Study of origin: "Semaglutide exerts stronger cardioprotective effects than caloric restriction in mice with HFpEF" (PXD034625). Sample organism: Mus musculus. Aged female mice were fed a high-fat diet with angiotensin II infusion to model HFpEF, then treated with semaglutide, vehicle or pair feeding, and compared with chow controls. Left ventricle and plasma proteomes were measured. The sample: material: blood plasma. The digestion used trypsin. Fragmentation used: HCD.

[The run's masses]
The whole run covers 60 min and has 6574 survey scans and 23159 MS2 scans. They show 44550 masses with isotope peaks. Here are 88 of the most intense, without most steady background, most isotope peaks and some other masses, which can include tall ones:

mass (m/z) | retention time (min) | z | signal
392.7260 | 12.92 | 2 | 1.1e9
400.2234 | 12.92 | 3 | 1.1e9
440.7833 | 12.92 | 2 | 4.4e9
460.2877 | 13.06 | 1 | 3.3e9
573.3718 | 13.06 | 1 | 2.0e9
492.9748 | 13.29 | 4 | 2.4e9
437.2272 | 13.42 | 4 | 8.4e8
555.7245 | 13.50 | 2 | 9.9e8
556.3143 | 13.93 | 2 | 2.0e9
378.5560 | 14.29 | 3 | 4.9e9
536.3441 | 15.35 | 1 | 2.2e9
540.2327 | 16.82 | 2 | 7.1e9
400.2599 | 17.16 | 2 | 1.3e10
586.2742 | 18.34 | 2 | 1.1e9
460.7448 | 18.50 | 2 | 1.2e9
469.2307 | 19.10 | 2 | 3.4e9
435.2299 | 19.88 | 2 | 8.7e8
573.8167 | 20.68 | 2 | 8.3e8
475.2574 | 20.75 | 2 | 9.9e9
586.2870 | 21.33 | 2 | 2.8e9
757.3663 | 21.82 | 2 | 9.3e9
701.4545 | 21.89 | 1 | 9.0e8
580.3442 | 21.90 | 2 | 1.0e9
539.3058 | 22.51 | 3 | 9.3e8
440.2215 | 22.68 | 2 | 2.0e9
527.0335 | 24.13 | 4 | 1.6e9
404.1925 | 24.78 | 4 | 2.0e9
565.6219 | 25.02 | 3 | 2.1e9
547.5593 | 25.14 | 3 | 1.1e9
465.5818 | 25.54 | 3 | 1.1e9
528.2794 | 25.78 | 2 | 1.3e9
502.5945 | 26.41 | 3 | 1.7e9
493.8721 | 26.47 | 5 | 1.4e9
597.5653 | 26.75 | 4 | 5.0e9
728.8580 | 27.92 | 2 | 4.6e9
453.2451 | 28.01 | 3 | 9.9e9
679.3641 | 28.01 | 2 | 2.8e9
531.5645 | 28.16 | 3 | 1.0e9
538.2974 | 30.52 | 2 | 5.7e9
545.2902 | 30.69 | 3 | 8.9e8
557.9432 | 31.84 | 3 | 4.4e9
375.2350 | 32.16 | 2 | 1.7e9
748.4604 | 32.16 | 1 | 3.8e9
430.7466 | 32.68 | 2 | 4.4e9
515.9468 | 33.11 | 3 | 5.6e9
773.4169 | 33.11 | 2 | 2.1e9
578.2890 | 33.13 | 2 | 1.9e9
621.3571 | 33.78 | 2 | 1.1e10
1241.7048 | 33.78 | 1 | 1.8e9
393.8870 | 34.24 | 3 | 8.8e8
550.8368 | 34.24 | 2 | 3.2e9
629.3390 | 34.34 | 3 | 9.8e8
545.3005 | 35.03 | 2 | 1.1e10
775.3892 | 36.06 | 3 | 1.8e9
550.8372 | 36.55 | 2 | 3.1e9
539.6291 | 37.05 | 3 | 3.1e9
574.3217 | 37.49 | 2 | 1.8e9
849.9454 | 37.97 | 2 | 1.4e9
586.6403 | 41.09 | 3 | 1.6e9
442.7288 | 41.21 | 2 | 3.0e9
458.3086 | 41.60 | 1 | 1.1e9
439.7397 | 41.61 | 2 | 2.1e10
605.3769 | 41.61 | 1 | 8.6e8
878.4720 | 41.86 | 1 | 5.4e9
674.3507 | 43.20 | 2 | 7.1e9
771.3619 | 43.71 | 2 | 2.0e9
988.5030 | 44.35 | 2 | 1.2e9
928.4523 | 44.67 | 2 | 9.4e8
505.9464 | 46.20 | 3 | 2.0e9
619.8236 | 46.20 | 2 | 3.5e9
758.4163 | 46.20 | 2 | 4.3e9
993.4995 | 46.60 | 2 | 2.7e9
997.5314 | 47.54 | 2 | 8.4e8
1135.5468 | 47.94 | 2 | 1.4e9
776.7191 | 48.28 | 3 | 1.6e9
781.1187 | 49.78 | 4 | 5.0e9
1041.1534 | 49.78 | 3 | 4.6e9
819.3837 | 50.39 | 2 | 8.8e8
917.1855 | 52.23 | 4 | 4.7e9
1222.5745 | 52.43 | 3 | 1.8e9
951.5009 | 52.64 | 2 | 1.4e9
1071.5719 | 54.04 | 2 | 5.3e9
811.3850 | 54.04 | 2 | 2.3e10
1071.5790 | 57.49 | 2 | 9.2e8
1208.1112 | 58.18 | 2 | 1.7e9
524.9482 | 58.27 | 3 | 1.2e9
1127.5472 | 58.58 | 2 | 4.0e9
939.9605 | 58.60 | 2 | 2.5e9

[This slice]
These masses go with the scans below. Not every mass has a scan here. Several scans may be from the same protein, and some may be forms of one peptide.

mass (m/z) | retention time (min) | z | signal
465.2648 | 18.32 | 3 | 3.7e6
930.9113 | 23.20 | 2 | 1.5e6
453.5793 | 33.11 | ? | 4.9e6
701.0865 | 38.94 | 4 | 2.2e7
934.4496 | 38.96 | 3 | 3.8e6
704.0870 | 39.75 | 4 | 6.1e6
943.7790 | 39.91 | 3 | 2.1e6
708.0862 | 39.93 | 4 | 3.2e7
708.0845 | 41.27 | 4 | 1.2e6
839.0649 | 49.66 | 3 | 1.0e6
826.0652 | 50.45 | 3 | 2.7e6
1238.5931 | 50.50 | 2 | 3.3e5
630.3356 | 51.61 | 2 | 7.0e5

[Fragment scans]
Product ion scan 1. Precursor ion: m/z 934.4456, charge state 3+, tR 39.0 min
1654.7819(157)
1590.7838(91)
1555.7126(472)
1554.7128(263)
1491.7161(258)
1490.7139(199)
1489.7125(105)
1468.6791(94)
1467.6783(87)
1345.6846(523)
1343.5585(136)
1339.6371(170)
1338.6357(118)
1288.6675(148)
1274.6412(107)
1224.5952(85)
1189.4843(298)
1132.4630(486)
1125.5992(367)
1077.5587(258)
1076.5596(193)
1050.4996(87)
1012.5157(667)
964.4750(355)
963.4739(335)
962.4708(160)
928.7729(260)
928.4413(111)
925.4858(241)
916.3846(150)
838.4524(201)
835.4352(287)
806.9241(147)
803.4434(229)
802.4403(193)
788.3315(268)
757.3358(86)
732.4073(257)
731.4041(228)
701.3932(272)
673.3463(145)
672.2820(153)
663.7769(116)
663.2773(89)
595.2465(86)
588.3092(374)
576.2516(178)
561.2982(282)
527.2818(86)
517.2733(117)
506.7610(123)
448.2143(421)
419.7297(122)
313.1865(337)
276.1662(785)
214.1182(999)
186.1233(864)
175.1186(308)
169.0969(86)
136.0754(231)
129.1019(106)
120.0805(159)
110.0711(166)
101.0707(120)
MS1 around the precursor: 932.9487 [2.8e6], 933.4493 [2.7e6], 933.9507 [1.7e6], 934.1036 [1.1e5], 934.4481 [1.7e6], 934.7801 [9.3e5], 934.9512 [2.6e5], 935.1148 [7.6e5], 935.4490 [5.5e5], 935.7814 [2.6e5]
First choice: NW(+3.99)RDPDQTDGPGLGYLSSHIANVER
Assignment confidence: strong
Protein: Gelsolin (Gsn, P13020)
Peaks accounted for: 214.1182 [int. NV] | 186.1233 [int. NV-CO] | 1012.5157 [y9] | 1345.6846 [y12] | 1132.4630 [b9] | 588.3092 [y5] | 1125.5992 [y10] | 175.1186 [y1] | 1189.4843 [b10] | 835.4352 [y16++] | 701.3932 [y6] | 788.3315 [b6] | 928.7729 [precursor-NH3+++] | 925.4858 [y8] | 136.0754 [Imm-Y] | 838.4524 [y7] | 576.2516 [b4] | 110.0711 [Imm-H] | 672.2820 [b12++] | 916.3846 [b7] | 1288.6675 [y11] | 806.9241 [y15++] | 673.3463 [y12++] | 1343.5585 [b12] | 506.7610 [y9++] | 419.7297 [y7++] | 101.0707 [Imm-Q] | 517.2733 [y4] | 663.7769 [b12-H2O++ isotope] | 928.4413 [precursor-H2O+++] | 663.2773 [b12-H2O++] | 595.2465 [b10++] | 757.3358 [b14++]

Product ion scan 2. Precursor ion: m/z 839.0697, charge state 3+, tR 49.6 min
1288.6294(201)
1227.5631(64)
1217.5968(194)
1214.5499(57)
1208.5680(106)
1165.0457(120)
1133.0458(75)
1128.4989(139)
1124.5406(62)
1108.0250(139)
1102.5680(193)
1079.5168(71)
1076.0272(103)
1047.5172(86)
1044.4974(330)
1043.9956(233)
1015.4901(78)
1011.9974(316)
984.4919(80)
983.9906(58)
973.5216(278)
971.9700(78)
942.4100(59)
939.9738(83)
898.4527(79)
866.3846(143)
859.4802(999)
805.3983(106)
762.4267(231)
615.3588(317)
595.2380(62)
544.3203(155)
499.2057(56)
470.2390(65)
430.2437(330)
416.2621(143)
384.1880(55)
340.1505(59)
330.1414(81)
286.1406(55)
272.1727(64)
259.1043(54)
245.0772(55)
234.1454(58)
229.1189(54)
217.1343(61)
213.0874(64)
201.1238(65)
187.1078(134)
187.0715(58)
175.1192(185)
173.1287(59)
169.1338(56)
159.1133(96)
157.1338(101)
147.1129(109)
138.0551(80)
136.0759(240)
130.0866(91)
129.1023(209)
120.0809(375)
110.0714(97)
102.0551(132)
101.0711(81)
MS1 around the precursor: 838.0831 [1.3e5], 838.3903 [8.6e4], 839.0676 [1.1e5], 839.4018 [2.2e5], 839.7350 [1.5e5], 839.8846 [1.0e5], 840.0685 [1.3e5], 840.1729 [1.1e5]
First choice: no confident match

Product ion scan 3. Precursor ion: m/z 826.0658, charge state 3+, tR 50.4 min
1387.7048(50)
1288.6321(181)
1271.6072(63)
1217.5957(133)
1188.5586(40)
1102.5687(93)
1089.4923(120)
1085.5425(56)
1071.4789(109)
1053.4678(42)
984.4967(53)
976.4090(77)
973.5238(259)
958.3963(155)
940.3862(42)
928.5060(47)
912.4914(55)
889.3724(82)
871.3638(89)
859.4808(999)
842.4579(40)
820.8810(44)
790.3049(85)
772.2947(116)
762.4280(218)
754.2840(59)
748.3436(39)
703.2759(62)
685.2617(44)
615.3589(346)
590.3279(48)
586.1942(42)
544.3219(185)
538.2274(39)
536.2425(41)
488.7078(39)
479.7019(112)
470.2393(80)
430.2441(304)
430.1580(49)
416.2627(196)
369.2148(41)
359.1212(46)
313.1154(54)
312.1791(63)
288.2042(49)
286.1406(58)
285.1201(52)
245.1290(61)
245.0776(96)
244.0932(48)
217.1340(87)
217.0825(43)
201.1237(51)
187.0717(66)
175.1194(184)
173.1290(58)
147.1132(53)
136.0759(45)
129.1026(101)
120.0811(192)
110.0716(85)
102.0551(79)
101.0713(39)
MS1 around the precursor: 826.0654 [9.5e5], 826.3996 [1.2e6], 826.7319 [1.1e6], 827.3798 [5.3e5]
First choice: VSN(-17.03)GAGSM(+15.99)SVSLVADENPFAQGALR
Assignment confidence: moderate
Protein: Gelsolin (Gsn, P13020), if the peptide is right
Peaks accounted for: 859.4808 [y8] | 615.3589 [y6] | 430.2441 [y8++] | 973.5238 [y9] | 762.4280 [y7] | 416.2627 [y4] | 120.0811 [Imm-F] | 544.3219 [y5] | 175.1194 [y1] | 1288.6321 [y12] | 958.3963 [b11-H2O] | 1217.5957 [y11] | 1089.4923 [b12] | 772.2947 [b9-H2O] | 1071.4789 [b12-H2O] | 245.0776 [int. DE] | 1102.5687 [y10] | 871.3638 [b10-H2O] | 217.1340 [int. PF-CO] | 790.3049 [b9] | 889.3724 [b10] | 102.0551 [Imm-E] | 976.4090 [b11] | 187.0717 [int. AD] | 1271.6072 [y12-NH3] | 703.2759 [b8] | 245.1290 [int. PF] | 173.1290 [int. SL-CO] | 286.1406 [int. VAD] | 1085.5425 [y10-NH3] | 313.1154 [int. SN(-17.03)GA] | 201.1237 [int. SL] | 1387.7048 [y13] | 430.1580 [int. ADEN] | 288.2042 [y2] | 244.0932 [int. EN] | 359.1212 [int. DEN] | 685.2617 [b8-H2O] | 217.0825 [int. DE-CO] | 1188.5586 [b13] | 842.4579 [y8-NH3] | 538.2274 [b7-H2O] | 101.0713 [Imm-Q]

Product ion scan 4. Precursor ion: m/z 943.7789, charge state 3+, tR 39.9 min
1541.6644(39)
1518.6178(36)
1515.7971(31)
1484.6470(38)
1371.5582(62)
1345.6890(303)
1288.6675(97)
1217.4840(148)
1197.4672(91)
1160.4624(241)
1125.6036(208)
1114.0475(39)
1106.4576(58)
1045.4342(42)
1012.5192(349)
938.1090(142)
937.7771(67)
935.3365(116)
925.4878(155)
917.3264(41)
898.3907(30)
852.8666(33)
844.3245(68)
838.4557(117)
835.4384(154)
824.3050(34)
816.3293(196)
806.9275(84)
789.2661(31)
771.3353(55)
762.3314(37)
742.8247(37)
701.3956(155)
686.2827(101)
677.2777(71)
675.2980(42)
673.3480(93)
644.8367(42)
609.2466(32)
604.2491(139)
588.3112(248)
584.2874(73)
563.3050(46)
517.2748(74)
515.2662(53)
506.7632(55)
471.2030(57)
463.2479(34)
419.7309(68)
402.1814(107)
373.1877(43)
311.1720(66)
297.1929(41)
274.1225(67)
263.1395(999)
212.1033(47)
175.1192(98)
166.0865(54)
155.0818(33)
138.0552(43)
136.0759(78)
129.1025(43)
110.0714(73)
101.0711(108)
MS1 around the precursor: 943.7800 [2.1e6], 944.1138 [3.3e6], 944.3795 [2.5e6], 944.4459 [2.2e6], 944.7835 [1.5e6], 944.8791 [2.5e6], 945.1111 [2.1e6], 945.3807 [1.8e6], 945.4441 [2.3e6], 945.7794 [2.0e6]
Compared with scan 1, the neutral mass is about 28.00 Da heavier. The peaks in common include scan 1's y9, y9++, y10, y11, y12, y12++, y15++ and y16++. Shifted by that mass, divided by the ion's charge: scan 1's b4 to 604.2491, b6 to 816.3293, b9 to 1160.4624, b10 to 1217.4840, b10++ to 609.2466.
First choice: NW(+31.99)RDPDQTDGPGLGYLSSHIANVER
Assignment confidence: strong
Protein: Gelsolin (Gsn, P13020)
Peaks accounted for: 1012.5192 [y9] | 1345.6890 [y12] | 588.3112 [y5] | 1160.4624 [b9] | 1125.6036 [y10] | 816.3293 [b6] | 925.4878 [y8] | 701.3956 [y6] | 835.4384 [y16++] | 1217.4840 [b10] | 938.1090 [precursor-NH3+++] | 604.2491 [b4] | 838.4557 [y7] | 101.0711 [Imm-Q] | 686.2827 [b12++] | 175.1192 [y1] | 1288.6675 [y11] | 673.3480 [y12++] | 806.9275 [y15++] | 136.0759 [Imm-Y] | 517.2748 [y4] | 110.0714 [Imm-H] | 677.2777 [b12-H2O++] | 419.7309 [y7++] | 937.7771 [precursor-H2O+++] | 1371.5582 [b12] | 506.7632 [y9++] | 771.3353 [b14++] | 212.1033 [int. GPG] | 563.3050 [y10++] | 1045.4342 [b8] | 644.8367 [y11++] | 1541.6644 [b14] | 1484.6470 [b13] | 742.8247 [b13++] | 762.3314 [b14-H2O++] | 463.2479 [y8++] | 155.0818 [int. GP] | 852.8666 [b15++] | 609.2466 [b10++] | 1515.7971 [y14]

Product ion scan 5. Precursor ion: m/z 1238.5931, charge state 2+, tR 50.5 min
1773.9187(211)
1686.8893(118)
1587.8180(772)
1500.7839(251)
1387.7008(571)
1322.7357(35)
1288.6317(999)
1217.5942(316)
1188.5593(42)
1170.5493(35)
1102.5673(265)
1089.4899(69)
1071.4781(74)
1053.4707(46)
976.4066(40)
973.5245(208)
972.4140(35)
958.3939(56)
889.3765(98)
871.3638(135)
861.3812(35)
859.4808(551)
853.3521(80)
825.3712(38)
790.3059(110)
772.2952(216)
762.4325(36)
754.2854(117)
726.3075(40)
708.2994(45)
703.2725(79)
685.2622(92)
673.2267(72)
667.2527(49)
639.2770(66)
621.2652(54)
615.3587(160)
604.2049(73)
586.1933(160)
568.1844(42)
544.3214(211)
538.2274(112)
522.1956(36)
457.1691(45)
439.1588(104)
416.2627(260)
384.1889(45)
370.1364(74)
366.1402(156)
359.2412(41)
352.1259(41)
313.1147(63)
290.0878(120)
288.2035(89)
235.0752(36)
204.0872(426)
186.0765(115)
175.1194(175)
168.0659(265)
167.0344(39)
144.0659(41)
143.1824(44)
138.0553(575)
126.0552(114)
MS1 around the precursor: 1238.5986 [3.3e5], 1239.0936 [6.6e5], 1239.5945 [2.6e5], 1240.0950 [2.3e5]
First choice: VSN(-17.03)GAGSM(+15.99)SVSLVADENPFAQGALR
Assignment confidence: moderate
Protein: Gelsolin (Gsn, P13020), if the peptide is right
Peaks accounted for: 1288.6317 [y12] | 1587.8180 [y15] | 1387.7008 [y13] | 859.4808 [y8] | 1217.5942 [y11] | 1102.5673 [y10] | 416.2627 [y4] | 1500.7839 [y14] | 772.2952 [b9-H2O] | 544.3214 [y5] | 1773.9187 [y17] | 973.5245 [y9] | 175.1194 [y1] | 615.3587 [y6] | 871.3638 [b10-H2O] | 1686.8893 [y16] | 538.2274 [b7-H2O] | 790.3059 [b9] | 889.3765 [b10] | 685.2622 [b8-H2O] | 288.2035 [y2] | 703.2725 [b8] | 1071.4781 [b12-H2O] | 1089.4899 [b12] | 639.2770 [b8-CH4SO] | 313.1147 [int. SN(-17.03)GA] | 958.3939 [b11-H2O] | 1188.5593 [b13] | 359.2412 [y3] | 976.4066 [b11] | 726.3075 [b9-CH4SO] | 825.3712 [b10-CH4SO] | 762.4325 [y7] | 235.0752 [int. SM(+15.99)] | 861.3812 [a10] | 1170.5493 [b13-H2O]

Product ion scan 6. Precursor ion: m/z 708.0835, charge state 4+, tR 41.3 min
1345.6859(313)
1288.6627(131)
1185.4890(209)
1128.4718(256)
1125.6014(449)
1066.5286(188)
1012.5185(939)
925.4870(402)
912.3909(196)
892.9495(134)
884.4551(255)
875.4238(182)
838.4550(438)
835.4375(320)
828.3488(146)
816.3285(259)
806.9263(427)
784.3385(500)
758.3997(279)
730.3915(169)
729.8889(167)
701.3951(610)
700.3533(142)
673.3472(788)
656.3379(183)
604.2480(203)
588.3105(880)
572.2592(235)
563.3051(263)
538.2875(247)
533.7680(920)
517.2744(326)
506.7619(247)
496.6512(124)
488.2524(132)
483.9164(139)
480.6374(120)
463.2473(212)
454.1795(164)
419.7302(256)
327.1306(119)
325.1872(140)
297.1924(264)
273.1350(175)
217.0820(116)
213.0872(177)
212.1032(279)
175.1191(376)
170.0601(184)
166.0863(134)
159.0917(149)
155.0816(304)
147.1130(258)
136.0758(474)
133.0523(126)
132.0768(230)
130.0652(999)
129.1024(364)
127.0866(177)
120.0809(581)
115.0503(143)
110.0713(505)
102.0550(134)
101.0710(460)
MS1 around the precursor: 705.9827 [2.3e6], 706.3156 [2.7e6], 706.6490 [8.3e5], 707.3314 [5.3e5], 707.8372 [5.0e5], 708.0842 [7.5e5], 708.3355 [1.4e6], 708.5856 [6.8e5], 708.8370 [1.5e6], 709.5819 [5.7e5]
Same neutral mass as scan 4, at another charge. The peaks in common include scan 4's y9++, y10, y10++, y11, y12, y12++, y15++ and y16++.
First choice: NW(+31.99)RDPDQTDGPGLGYLSSHIANVER
Assignment confidence: weak
Protein: Gelsolin (Gsn, P13020), if the peptide is right
Peaks accounted for: 1012.5185 [y9] | 588.3105 [y5] | 673.3472 [y12++] | 701.3951 [y6] | 110.0713 [Imm-H] | 136.0758 [Imm-Y] | 101.0710 [Imm-Q] | 1125.6014 [y10] | 838.4550 [y7] | 806.9263 [y15++] | 925.4870 [y8] | 175.1191 [y1] | 517.2744 [y4] | 835.4375 [y16++] | 1345.6859 [y12] | 155.0816 [int. GP] | 212.1032 [int. GPG] | 758.3997 [y14++] | 563.3051 [y10++] | 816.3285 [b6] | 419.7302 [y7++] | 538.2875 [y15+++] | 506.7619 [y9++] | 463.2473 [y8++] | 604.2480 [b4] | 213.0872 [int. DP] | 127.0866 [int. GP-CO] | 730.3915 [y13++ isotope] | 729.8889 [y13++] | 159.0917 [Imm-W] | 325.1872 [int. GPGL] | 102.0550 [Imm-E] | 892.9495 [y17++] | 488.2524 [int. PGLGY] | 1288.6627 [y11] | 327.1306 [int. DGPG] | 217.0820 [int. TD]

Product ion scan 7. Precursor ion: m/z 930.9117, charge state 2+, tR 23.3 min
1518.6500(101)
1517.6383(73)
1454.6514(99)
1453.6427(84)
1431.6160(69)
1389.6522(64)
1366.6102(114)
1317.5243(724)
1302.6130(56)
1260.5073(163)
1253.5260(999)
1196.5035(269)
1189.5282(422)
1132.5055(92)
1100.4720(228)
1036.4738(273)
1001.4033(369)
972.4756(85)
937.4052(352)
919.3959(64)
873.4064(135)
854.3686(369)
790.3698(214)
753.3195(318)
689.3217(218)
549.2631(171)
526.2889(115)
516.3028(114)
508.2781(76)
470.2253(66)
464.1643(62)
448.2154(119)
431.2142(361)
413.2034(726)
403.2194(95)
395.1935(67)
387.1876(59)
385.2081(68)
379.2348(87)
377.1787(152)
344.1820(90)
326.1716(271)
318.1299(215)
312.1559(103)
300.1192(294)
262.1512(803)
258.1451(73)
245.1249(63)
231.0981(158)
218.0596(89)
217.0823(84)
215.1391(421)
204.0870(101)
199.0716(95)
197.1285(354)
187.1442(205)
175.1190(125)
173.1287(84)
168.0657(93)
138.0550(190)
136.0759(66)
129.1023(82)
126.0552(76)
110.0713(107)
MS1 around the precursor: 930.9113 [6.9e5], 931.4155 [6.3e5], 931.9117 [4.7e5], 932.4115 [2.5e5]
First choice: ITESIGC(+57.02)VM(+15.99)TGM(+15.99)TADSR
Assignment confidence: very strong
Protein: Proteasome subunit alpha type-6 (Psma6, Q9QUM9)
Peaks accounted for: 1253.5260 [y12-CH4SO] | 262.1512 [y2] | 413.2034 [b4-H2O] | 1317.5243 [y12] | 215.1391 [b2] | 1001.4033 [y9] | 854.3686 [y8] | 431.2142 [b4] | 197.1285 [b2-H2O] | 937.4052 [y9-CH4SO] | 753.3195 [y7] | 300.1192 [int. TES-H2O] | 1036.4738 [y10-CH4SO] | 326.1716 [b3-H2O] | 1196.5035 [y11-CH4SO] | 1100.4720 [y10] | 689.3217 [y7-CH4SO] | 318.1299 [int. TES] | 790.3698 [y8-CH4SO] | 187.1442 [a2] | 549.2631 [y5] | 1260.5073 [y11] | 231.0981 [int. TE] | 377.1787 [y3] | 175.1190 [y1] | 448.2154 [y4] | 526.2889 [b5-H2O] | 1366.6102 [y13-CH4SO] | 1518.6500 [y14 isotope] | 1454.6514 [y14-CH4SO isotope] | 403.2194 [a4] | 199.0716 [int. ES-H2O] | 344.1820 [b3] | 218.0596 [int. GC(+57.02)] | 217.0823 [int. ES] | 1453.6427 [y14-CH4SO] | 1517.6383 [y14] | 258.1451 [int. SIG] | 245.1249 [y2-NH3] | 464.1643 [int. GC(+57.02)VM(+15.99)] | 387.1876 [int. ESIG]

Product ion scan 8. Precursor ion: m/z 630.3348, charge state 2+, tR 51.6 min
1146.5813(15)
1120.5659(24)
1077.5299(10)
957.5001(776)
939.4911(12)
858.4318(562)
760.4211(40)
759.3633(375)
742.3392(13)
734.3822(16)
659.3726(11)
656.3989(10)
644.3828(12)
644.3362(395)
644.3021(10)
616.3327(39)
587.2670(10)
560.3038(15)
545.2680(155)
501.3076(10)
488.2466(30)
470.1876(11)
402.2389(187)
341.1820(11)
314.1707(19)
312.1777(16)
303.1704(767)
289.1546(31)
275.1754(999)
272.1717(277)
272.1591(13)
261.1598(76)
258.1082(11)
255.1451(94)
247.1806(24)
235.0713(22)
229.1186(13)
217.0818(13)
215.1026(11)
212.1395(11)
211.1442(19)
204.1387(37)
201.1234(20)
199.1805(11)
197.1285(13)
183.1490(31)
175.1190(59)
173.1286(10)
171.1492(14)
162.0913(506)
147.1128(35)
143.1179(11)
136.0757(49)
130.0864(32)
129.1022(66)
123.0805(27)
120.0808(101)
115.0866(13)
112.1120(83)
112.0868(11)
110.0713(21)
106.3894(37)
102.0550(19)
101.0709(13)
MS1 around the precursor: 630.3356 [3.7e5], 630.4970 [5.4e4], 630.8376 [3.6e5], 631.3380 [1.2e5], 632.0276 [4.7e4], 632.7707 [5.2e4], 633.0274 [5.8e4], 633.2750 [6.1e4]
First choice: (+26.02)-IYVVDVGSEPR
Assignment confidence: moderate
Protein: Selenium-binding protein 2 (Selenbp2, Q63836) (or a close relative), if the peptide is right
Peaks accounted for: 275.1754 [a2] | 957.5001 [y9] | 303.1704 [b2] | 858.4318 [y8] | 644.3362 [y6] | 759.3633 [y7] | 272.1717 [y2] | 402.2389 [b3] | 545.2680 [y5] | 255.1451 [y2-NH3] | 112.1120 [a1] | 175.1190 [y1] | 136.0757 [Imm-Y] | 616.3327 [b5] | 488.2466 [y4] | 1120.5659 [y10] | 314.1707 [int. VVD] | 102.0550 [Imm-E] | 742.3392 [y7-NH3] | 217.0818 [int. SE] | 939.4911 [y9-H2O] | 112.0868 [Imm-R-NH3] | 215.1026 [int. VD] | 501.3076 [b4]

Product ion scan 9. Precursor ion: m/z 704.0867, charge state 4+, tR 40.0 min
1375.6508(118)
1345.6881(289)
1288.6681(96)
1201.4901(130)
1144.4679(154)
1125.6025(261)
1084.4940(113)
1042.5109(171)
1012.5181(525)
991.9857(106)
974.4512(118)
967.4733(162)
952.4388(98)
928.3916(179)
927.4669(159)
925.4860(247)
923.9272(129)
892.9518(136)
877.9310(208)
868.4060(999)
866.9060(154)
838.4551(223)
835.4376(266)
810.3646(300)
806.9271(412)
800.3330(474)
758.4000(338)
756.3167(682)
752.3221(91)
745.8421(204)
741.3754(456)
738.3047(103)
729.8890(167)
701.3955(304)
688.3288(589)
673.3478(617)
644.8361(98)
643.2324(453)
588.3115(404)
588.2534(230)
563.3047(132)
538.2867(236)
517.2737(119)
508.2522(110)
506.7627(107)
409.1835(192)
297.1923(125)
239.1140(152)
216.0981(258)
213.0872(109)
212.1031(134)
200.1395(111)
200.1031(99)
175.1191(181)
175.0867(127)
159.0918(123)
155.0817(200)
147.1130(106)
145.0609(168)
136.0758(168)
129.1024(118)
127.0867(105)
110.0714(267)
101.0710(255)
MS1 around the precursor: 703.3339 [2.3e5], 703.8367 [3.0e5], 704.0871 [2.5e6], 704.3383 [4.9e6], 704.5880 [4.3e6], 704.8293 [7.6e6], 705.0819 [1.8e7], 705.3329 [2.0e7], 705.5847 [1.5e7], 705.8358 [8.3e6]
Against scan 1, the neutral mass is about 12.00 Da heavier. The peaks in common include that scan's y9, y9++, y10, y11, y12, y12++, y15++ and y16++. Moved by the same mass: that scan's b4 to 588.2534, b6 to 800.3330, b7 to 928.3916, b9 to 1144.4679, b10 to 1201.4901.
First choice: NW(+15.99)RDPDQTDGPGLGYLSSHIANVER
Assignment confidence: moderate
Protein: Gelsolin (Gsn, P13020), if the peptide is right
Peaks accounted for: 673.3478 [y12++] | 1012.5181 [y9] | 800.3330 [b6] | 806.9271 [y15++] | 588.3115 [y5] | 758.4000 [y14++] | 701.3955 [y6] | 1345.6881 [y12] | 110.0714 [Imm-H] | 835.4376 [y16++] | 1125.6025 [y10] | 101.0710 [Imm-Q] | 925.4860 [y8] | 538.2867 [y15+++] | 588.2534 [b4] | 838.4551 [y7] | 155.0817 [int. GP] | 175.1191 [y1] | 928.3916 [b7] | 136.0758 [Imm-Y] | 729.8890 [y13++] | 1144.4679 [b9] | 892.9518 [y17++] | 212.1031 [int. GPG] | 563.3047 [y10++] | 1201.4901 [b10] | 159.0918 [Imm-W] | 517.2737 [y4] | 213.0872 [int. DP] | 506.7627 [y9++] | 127.0867 [int. GP-CO] | 644.8361 [y11++] | 1288.6681 [y11]

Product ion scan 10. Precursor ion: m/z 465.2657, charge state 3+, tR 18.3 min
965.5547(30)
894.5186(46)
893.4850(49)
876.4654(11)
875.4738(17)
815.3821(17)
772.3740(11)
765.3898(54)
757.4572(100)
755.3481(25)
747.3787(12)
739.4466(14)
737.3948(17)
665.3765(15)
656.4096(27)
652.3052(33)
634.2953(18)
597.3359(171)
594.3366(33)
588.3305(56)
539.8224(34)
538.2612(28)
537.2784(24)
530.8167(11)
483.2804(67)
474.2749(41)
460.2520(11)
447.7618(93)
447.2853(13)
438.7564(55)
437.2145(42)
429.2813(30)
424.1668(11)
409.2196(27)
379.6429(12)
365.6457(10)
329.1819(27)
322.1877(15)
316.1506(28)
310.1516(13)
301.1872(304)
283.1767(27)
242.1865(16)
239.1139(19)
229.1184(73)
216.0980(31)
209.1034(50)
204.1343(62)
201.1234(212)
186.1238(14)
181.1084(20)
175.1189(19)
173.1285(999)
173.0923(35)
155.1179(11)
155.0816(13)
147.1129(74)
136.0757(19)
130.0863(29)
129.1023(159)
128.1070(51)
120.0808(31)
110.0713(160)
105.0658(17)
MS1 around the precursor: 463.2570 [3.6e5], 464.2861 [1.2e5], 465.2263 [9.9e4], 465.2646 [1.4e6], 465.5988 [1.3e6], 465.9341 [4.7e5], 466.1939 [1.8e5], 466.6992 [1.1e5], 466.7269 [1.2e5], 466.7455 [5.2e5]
First choice: SIDIAHTNLKPGK
Assignment confidence: very strong
Protein: Neutral ceramidase (Asah2, Q9JHE3)
Peaks accounted for: 173.1285 [a2] | 301.1872 [y3] | 201.1234 [b2] | 597.3359 [y11++] | 110.0713 [Imm-H] | 129.1023 [y1-H2O] | 757.4572 [y7] | 447.7618 [y8++] | 147.1129 [y1] | 229.1184 [int. ID] | 483.2804 [y9++] | 204.1343 [y2] | 588.3305 [y11-H2O++] | 438.7564 [y8-H2O++] | 209.1034 [int. AH] | 894.5186 [y8] | 437.2145 [int. DIAH] | 474.2749 [y9-H2O++] | 539.8224 [y10++] | 216.0980 [int. TN] | 965.5547 [y9] | 429.2813 [y4] | 130.0863 [y1-NH3] | 316.1506 [b3] | 283.1767 [y3-H2O] | 656.4096 [y6] | 329.1819 [int. TNL] | 181.1084 [int. AH-CO] | 239.1139 [int. HT] | 242.1865 [int. LK] | 322.1877 [int. IAH] | 739.4466 [y7-H2O] | 186.1238 [y2-H2O] | 155.0816 [int. PG] | 310.1516 [int. AHT] | 530.8167 [y10-H2O++]

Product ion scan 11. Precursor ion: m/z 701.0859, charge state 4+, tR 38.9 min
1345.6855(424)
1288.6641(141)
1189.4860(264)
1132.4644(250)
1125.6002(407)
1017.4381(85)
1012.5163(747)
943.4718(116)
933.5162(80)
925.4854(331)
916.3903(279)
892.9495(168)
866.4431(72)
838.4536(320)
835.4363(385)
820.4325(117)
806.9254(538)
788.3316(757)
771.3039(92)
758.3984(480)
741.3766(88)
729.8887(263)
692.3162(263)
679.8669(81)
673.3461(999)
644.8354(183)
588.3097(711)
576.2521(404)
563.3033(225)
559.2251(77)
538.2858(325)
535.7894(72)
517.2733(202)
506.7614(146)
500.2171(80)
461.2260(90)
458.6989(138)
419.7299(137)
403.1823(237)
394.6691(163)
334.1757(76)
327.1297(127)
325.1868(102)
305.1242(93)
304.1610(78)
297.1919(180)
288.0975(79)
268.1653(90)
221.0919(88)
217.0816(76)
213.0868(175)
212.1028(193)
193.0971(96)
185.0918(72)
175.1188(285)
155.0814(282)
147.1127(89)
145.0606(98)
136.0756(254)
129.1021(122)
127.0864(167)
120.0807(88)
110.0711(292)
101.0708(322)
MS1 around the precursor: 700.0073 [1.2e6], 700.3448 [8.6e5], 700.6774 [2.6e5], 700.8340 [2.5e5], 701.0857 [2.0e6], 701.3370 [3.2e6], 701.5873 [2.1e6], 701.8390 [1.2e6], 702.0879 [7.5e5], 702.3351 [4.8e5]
The same neutral mass as scan 1, at another charge and at about the same time. The peaks in common include that scan's y9, y9++, y10, y11, y12, y12++, y15++ and y16++.
First choice: NW(+3.99)RDPDQTDGPGLGYLSSHIANVER
Assignment confidence: strong
Protein: Gelsolin (Gsn, P13020)
Peaks accounted for: 673.3461 [y12++] | 788.3316 [b6] | 1012.5163 [y9] | 588.3097 [y5] | 806.9254 [y15++] | 758.3984 [y14++] | 1345.6855 [y12] | 1125.6002 [y10] | 576.2521 [b4] | 835.4363 [y16++] | 925.4854 [y8] | 538.2858 [y15+++] | 101.0708 [Imm-Q] | 838.4536 [y7] | 110.0711 [Imm-H] | 175.1188 [y1] | 155.0814 [int. GP] | 916.3903 [b7] | 1189.4860 [b10] | 729.8887 [y13++] | 136.0756 [Imm-Y] | 1132.4644 [b9] | 563.3033 [y10++] | 517.2733 [y4] | 212.1028 [int. GPG] | 644.8354 [y11++] | 213.0868 [int. DP] | 892.9495 [y17++] | 127.0864 [int. GP-CO] | 394.6691 [b6++] | 506.7614 [y9++] | 1288.6641 [y11] | 458.6989 [b7++] | 419.7299 [y7++] | 327.1297 [int. DGPG] | 943.4718 [y18++] | 325.1868 [int. GPGL] | 193.0971 [int. GY-CO] | 305.1242 [b2] | 771.3039 [b6-NH3] | 461.2260 [b3] | 268.1653 [int. PGL] | 221.0919 [int. GY] | 1017.4381 [b8] | 500.2171 [b8-H2O++] | 288.0975 [b2-NH3] | 304.1610 [y2] | 559.2251 [b4-NH3] | 217.0816 [int. TD] | 334.1757 [int. LGY] | 185.0918 [int. DP-CO]

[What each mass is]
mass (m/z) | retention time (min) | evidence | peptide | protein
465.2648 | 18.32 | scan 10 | SIDIAHTNLKPGK | Asah2
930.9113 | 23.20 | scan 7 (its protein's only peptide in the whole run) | ITESIGC(+57.02)VM(+15.99)TGM(+15.99)TADSR | Psma6 (rests on one peptide)
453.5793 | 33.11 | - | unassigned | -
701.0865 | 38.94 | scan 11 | NW(+3.99)RDPDQTDGPGLGYLSSHIANVER | Gsn
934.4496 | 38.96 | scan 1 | NW(+3.99)RDPDQTDGPGLGYLSSHIANVER | Gsn
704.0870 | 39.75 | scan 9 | NW(+15.99)RDPDQTDGPGLGYLSSHIANVER (uncertain) | Gsn, if the peptide is right
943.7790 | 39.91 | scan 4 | NW(+31.99)RDPDQTDGPGLGYLSSHIANVER | Gsn
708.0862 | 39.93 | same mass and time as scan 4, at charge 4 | NW(+31.99)RDPDQTDGPGLGYLSSHIANVER | Gsn
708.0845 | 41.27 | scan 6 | NW(+31.99)RDPDQTDGPGLGYLSSHIANVER (uncertain) | Gsn, if the peptide is right
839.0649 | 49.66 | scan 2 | unassigned | -
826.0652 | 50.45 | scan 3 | VSN(-17.03)GAGSM(+15.99)SVSLVADENPFAQGALR (uncertain) | Gsn, if the peptide is right
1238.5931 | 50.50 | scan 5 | VSN(-17.03)GAGSM(+15.99)SVSLVADENPFAQGALR (uncertain) | Gsn, if the peptide is right
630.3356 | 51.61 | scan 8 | (+26.02)-IYVVDVGSEPR (uncertain) | Selenbp2 (or a close relative), if the peptide is right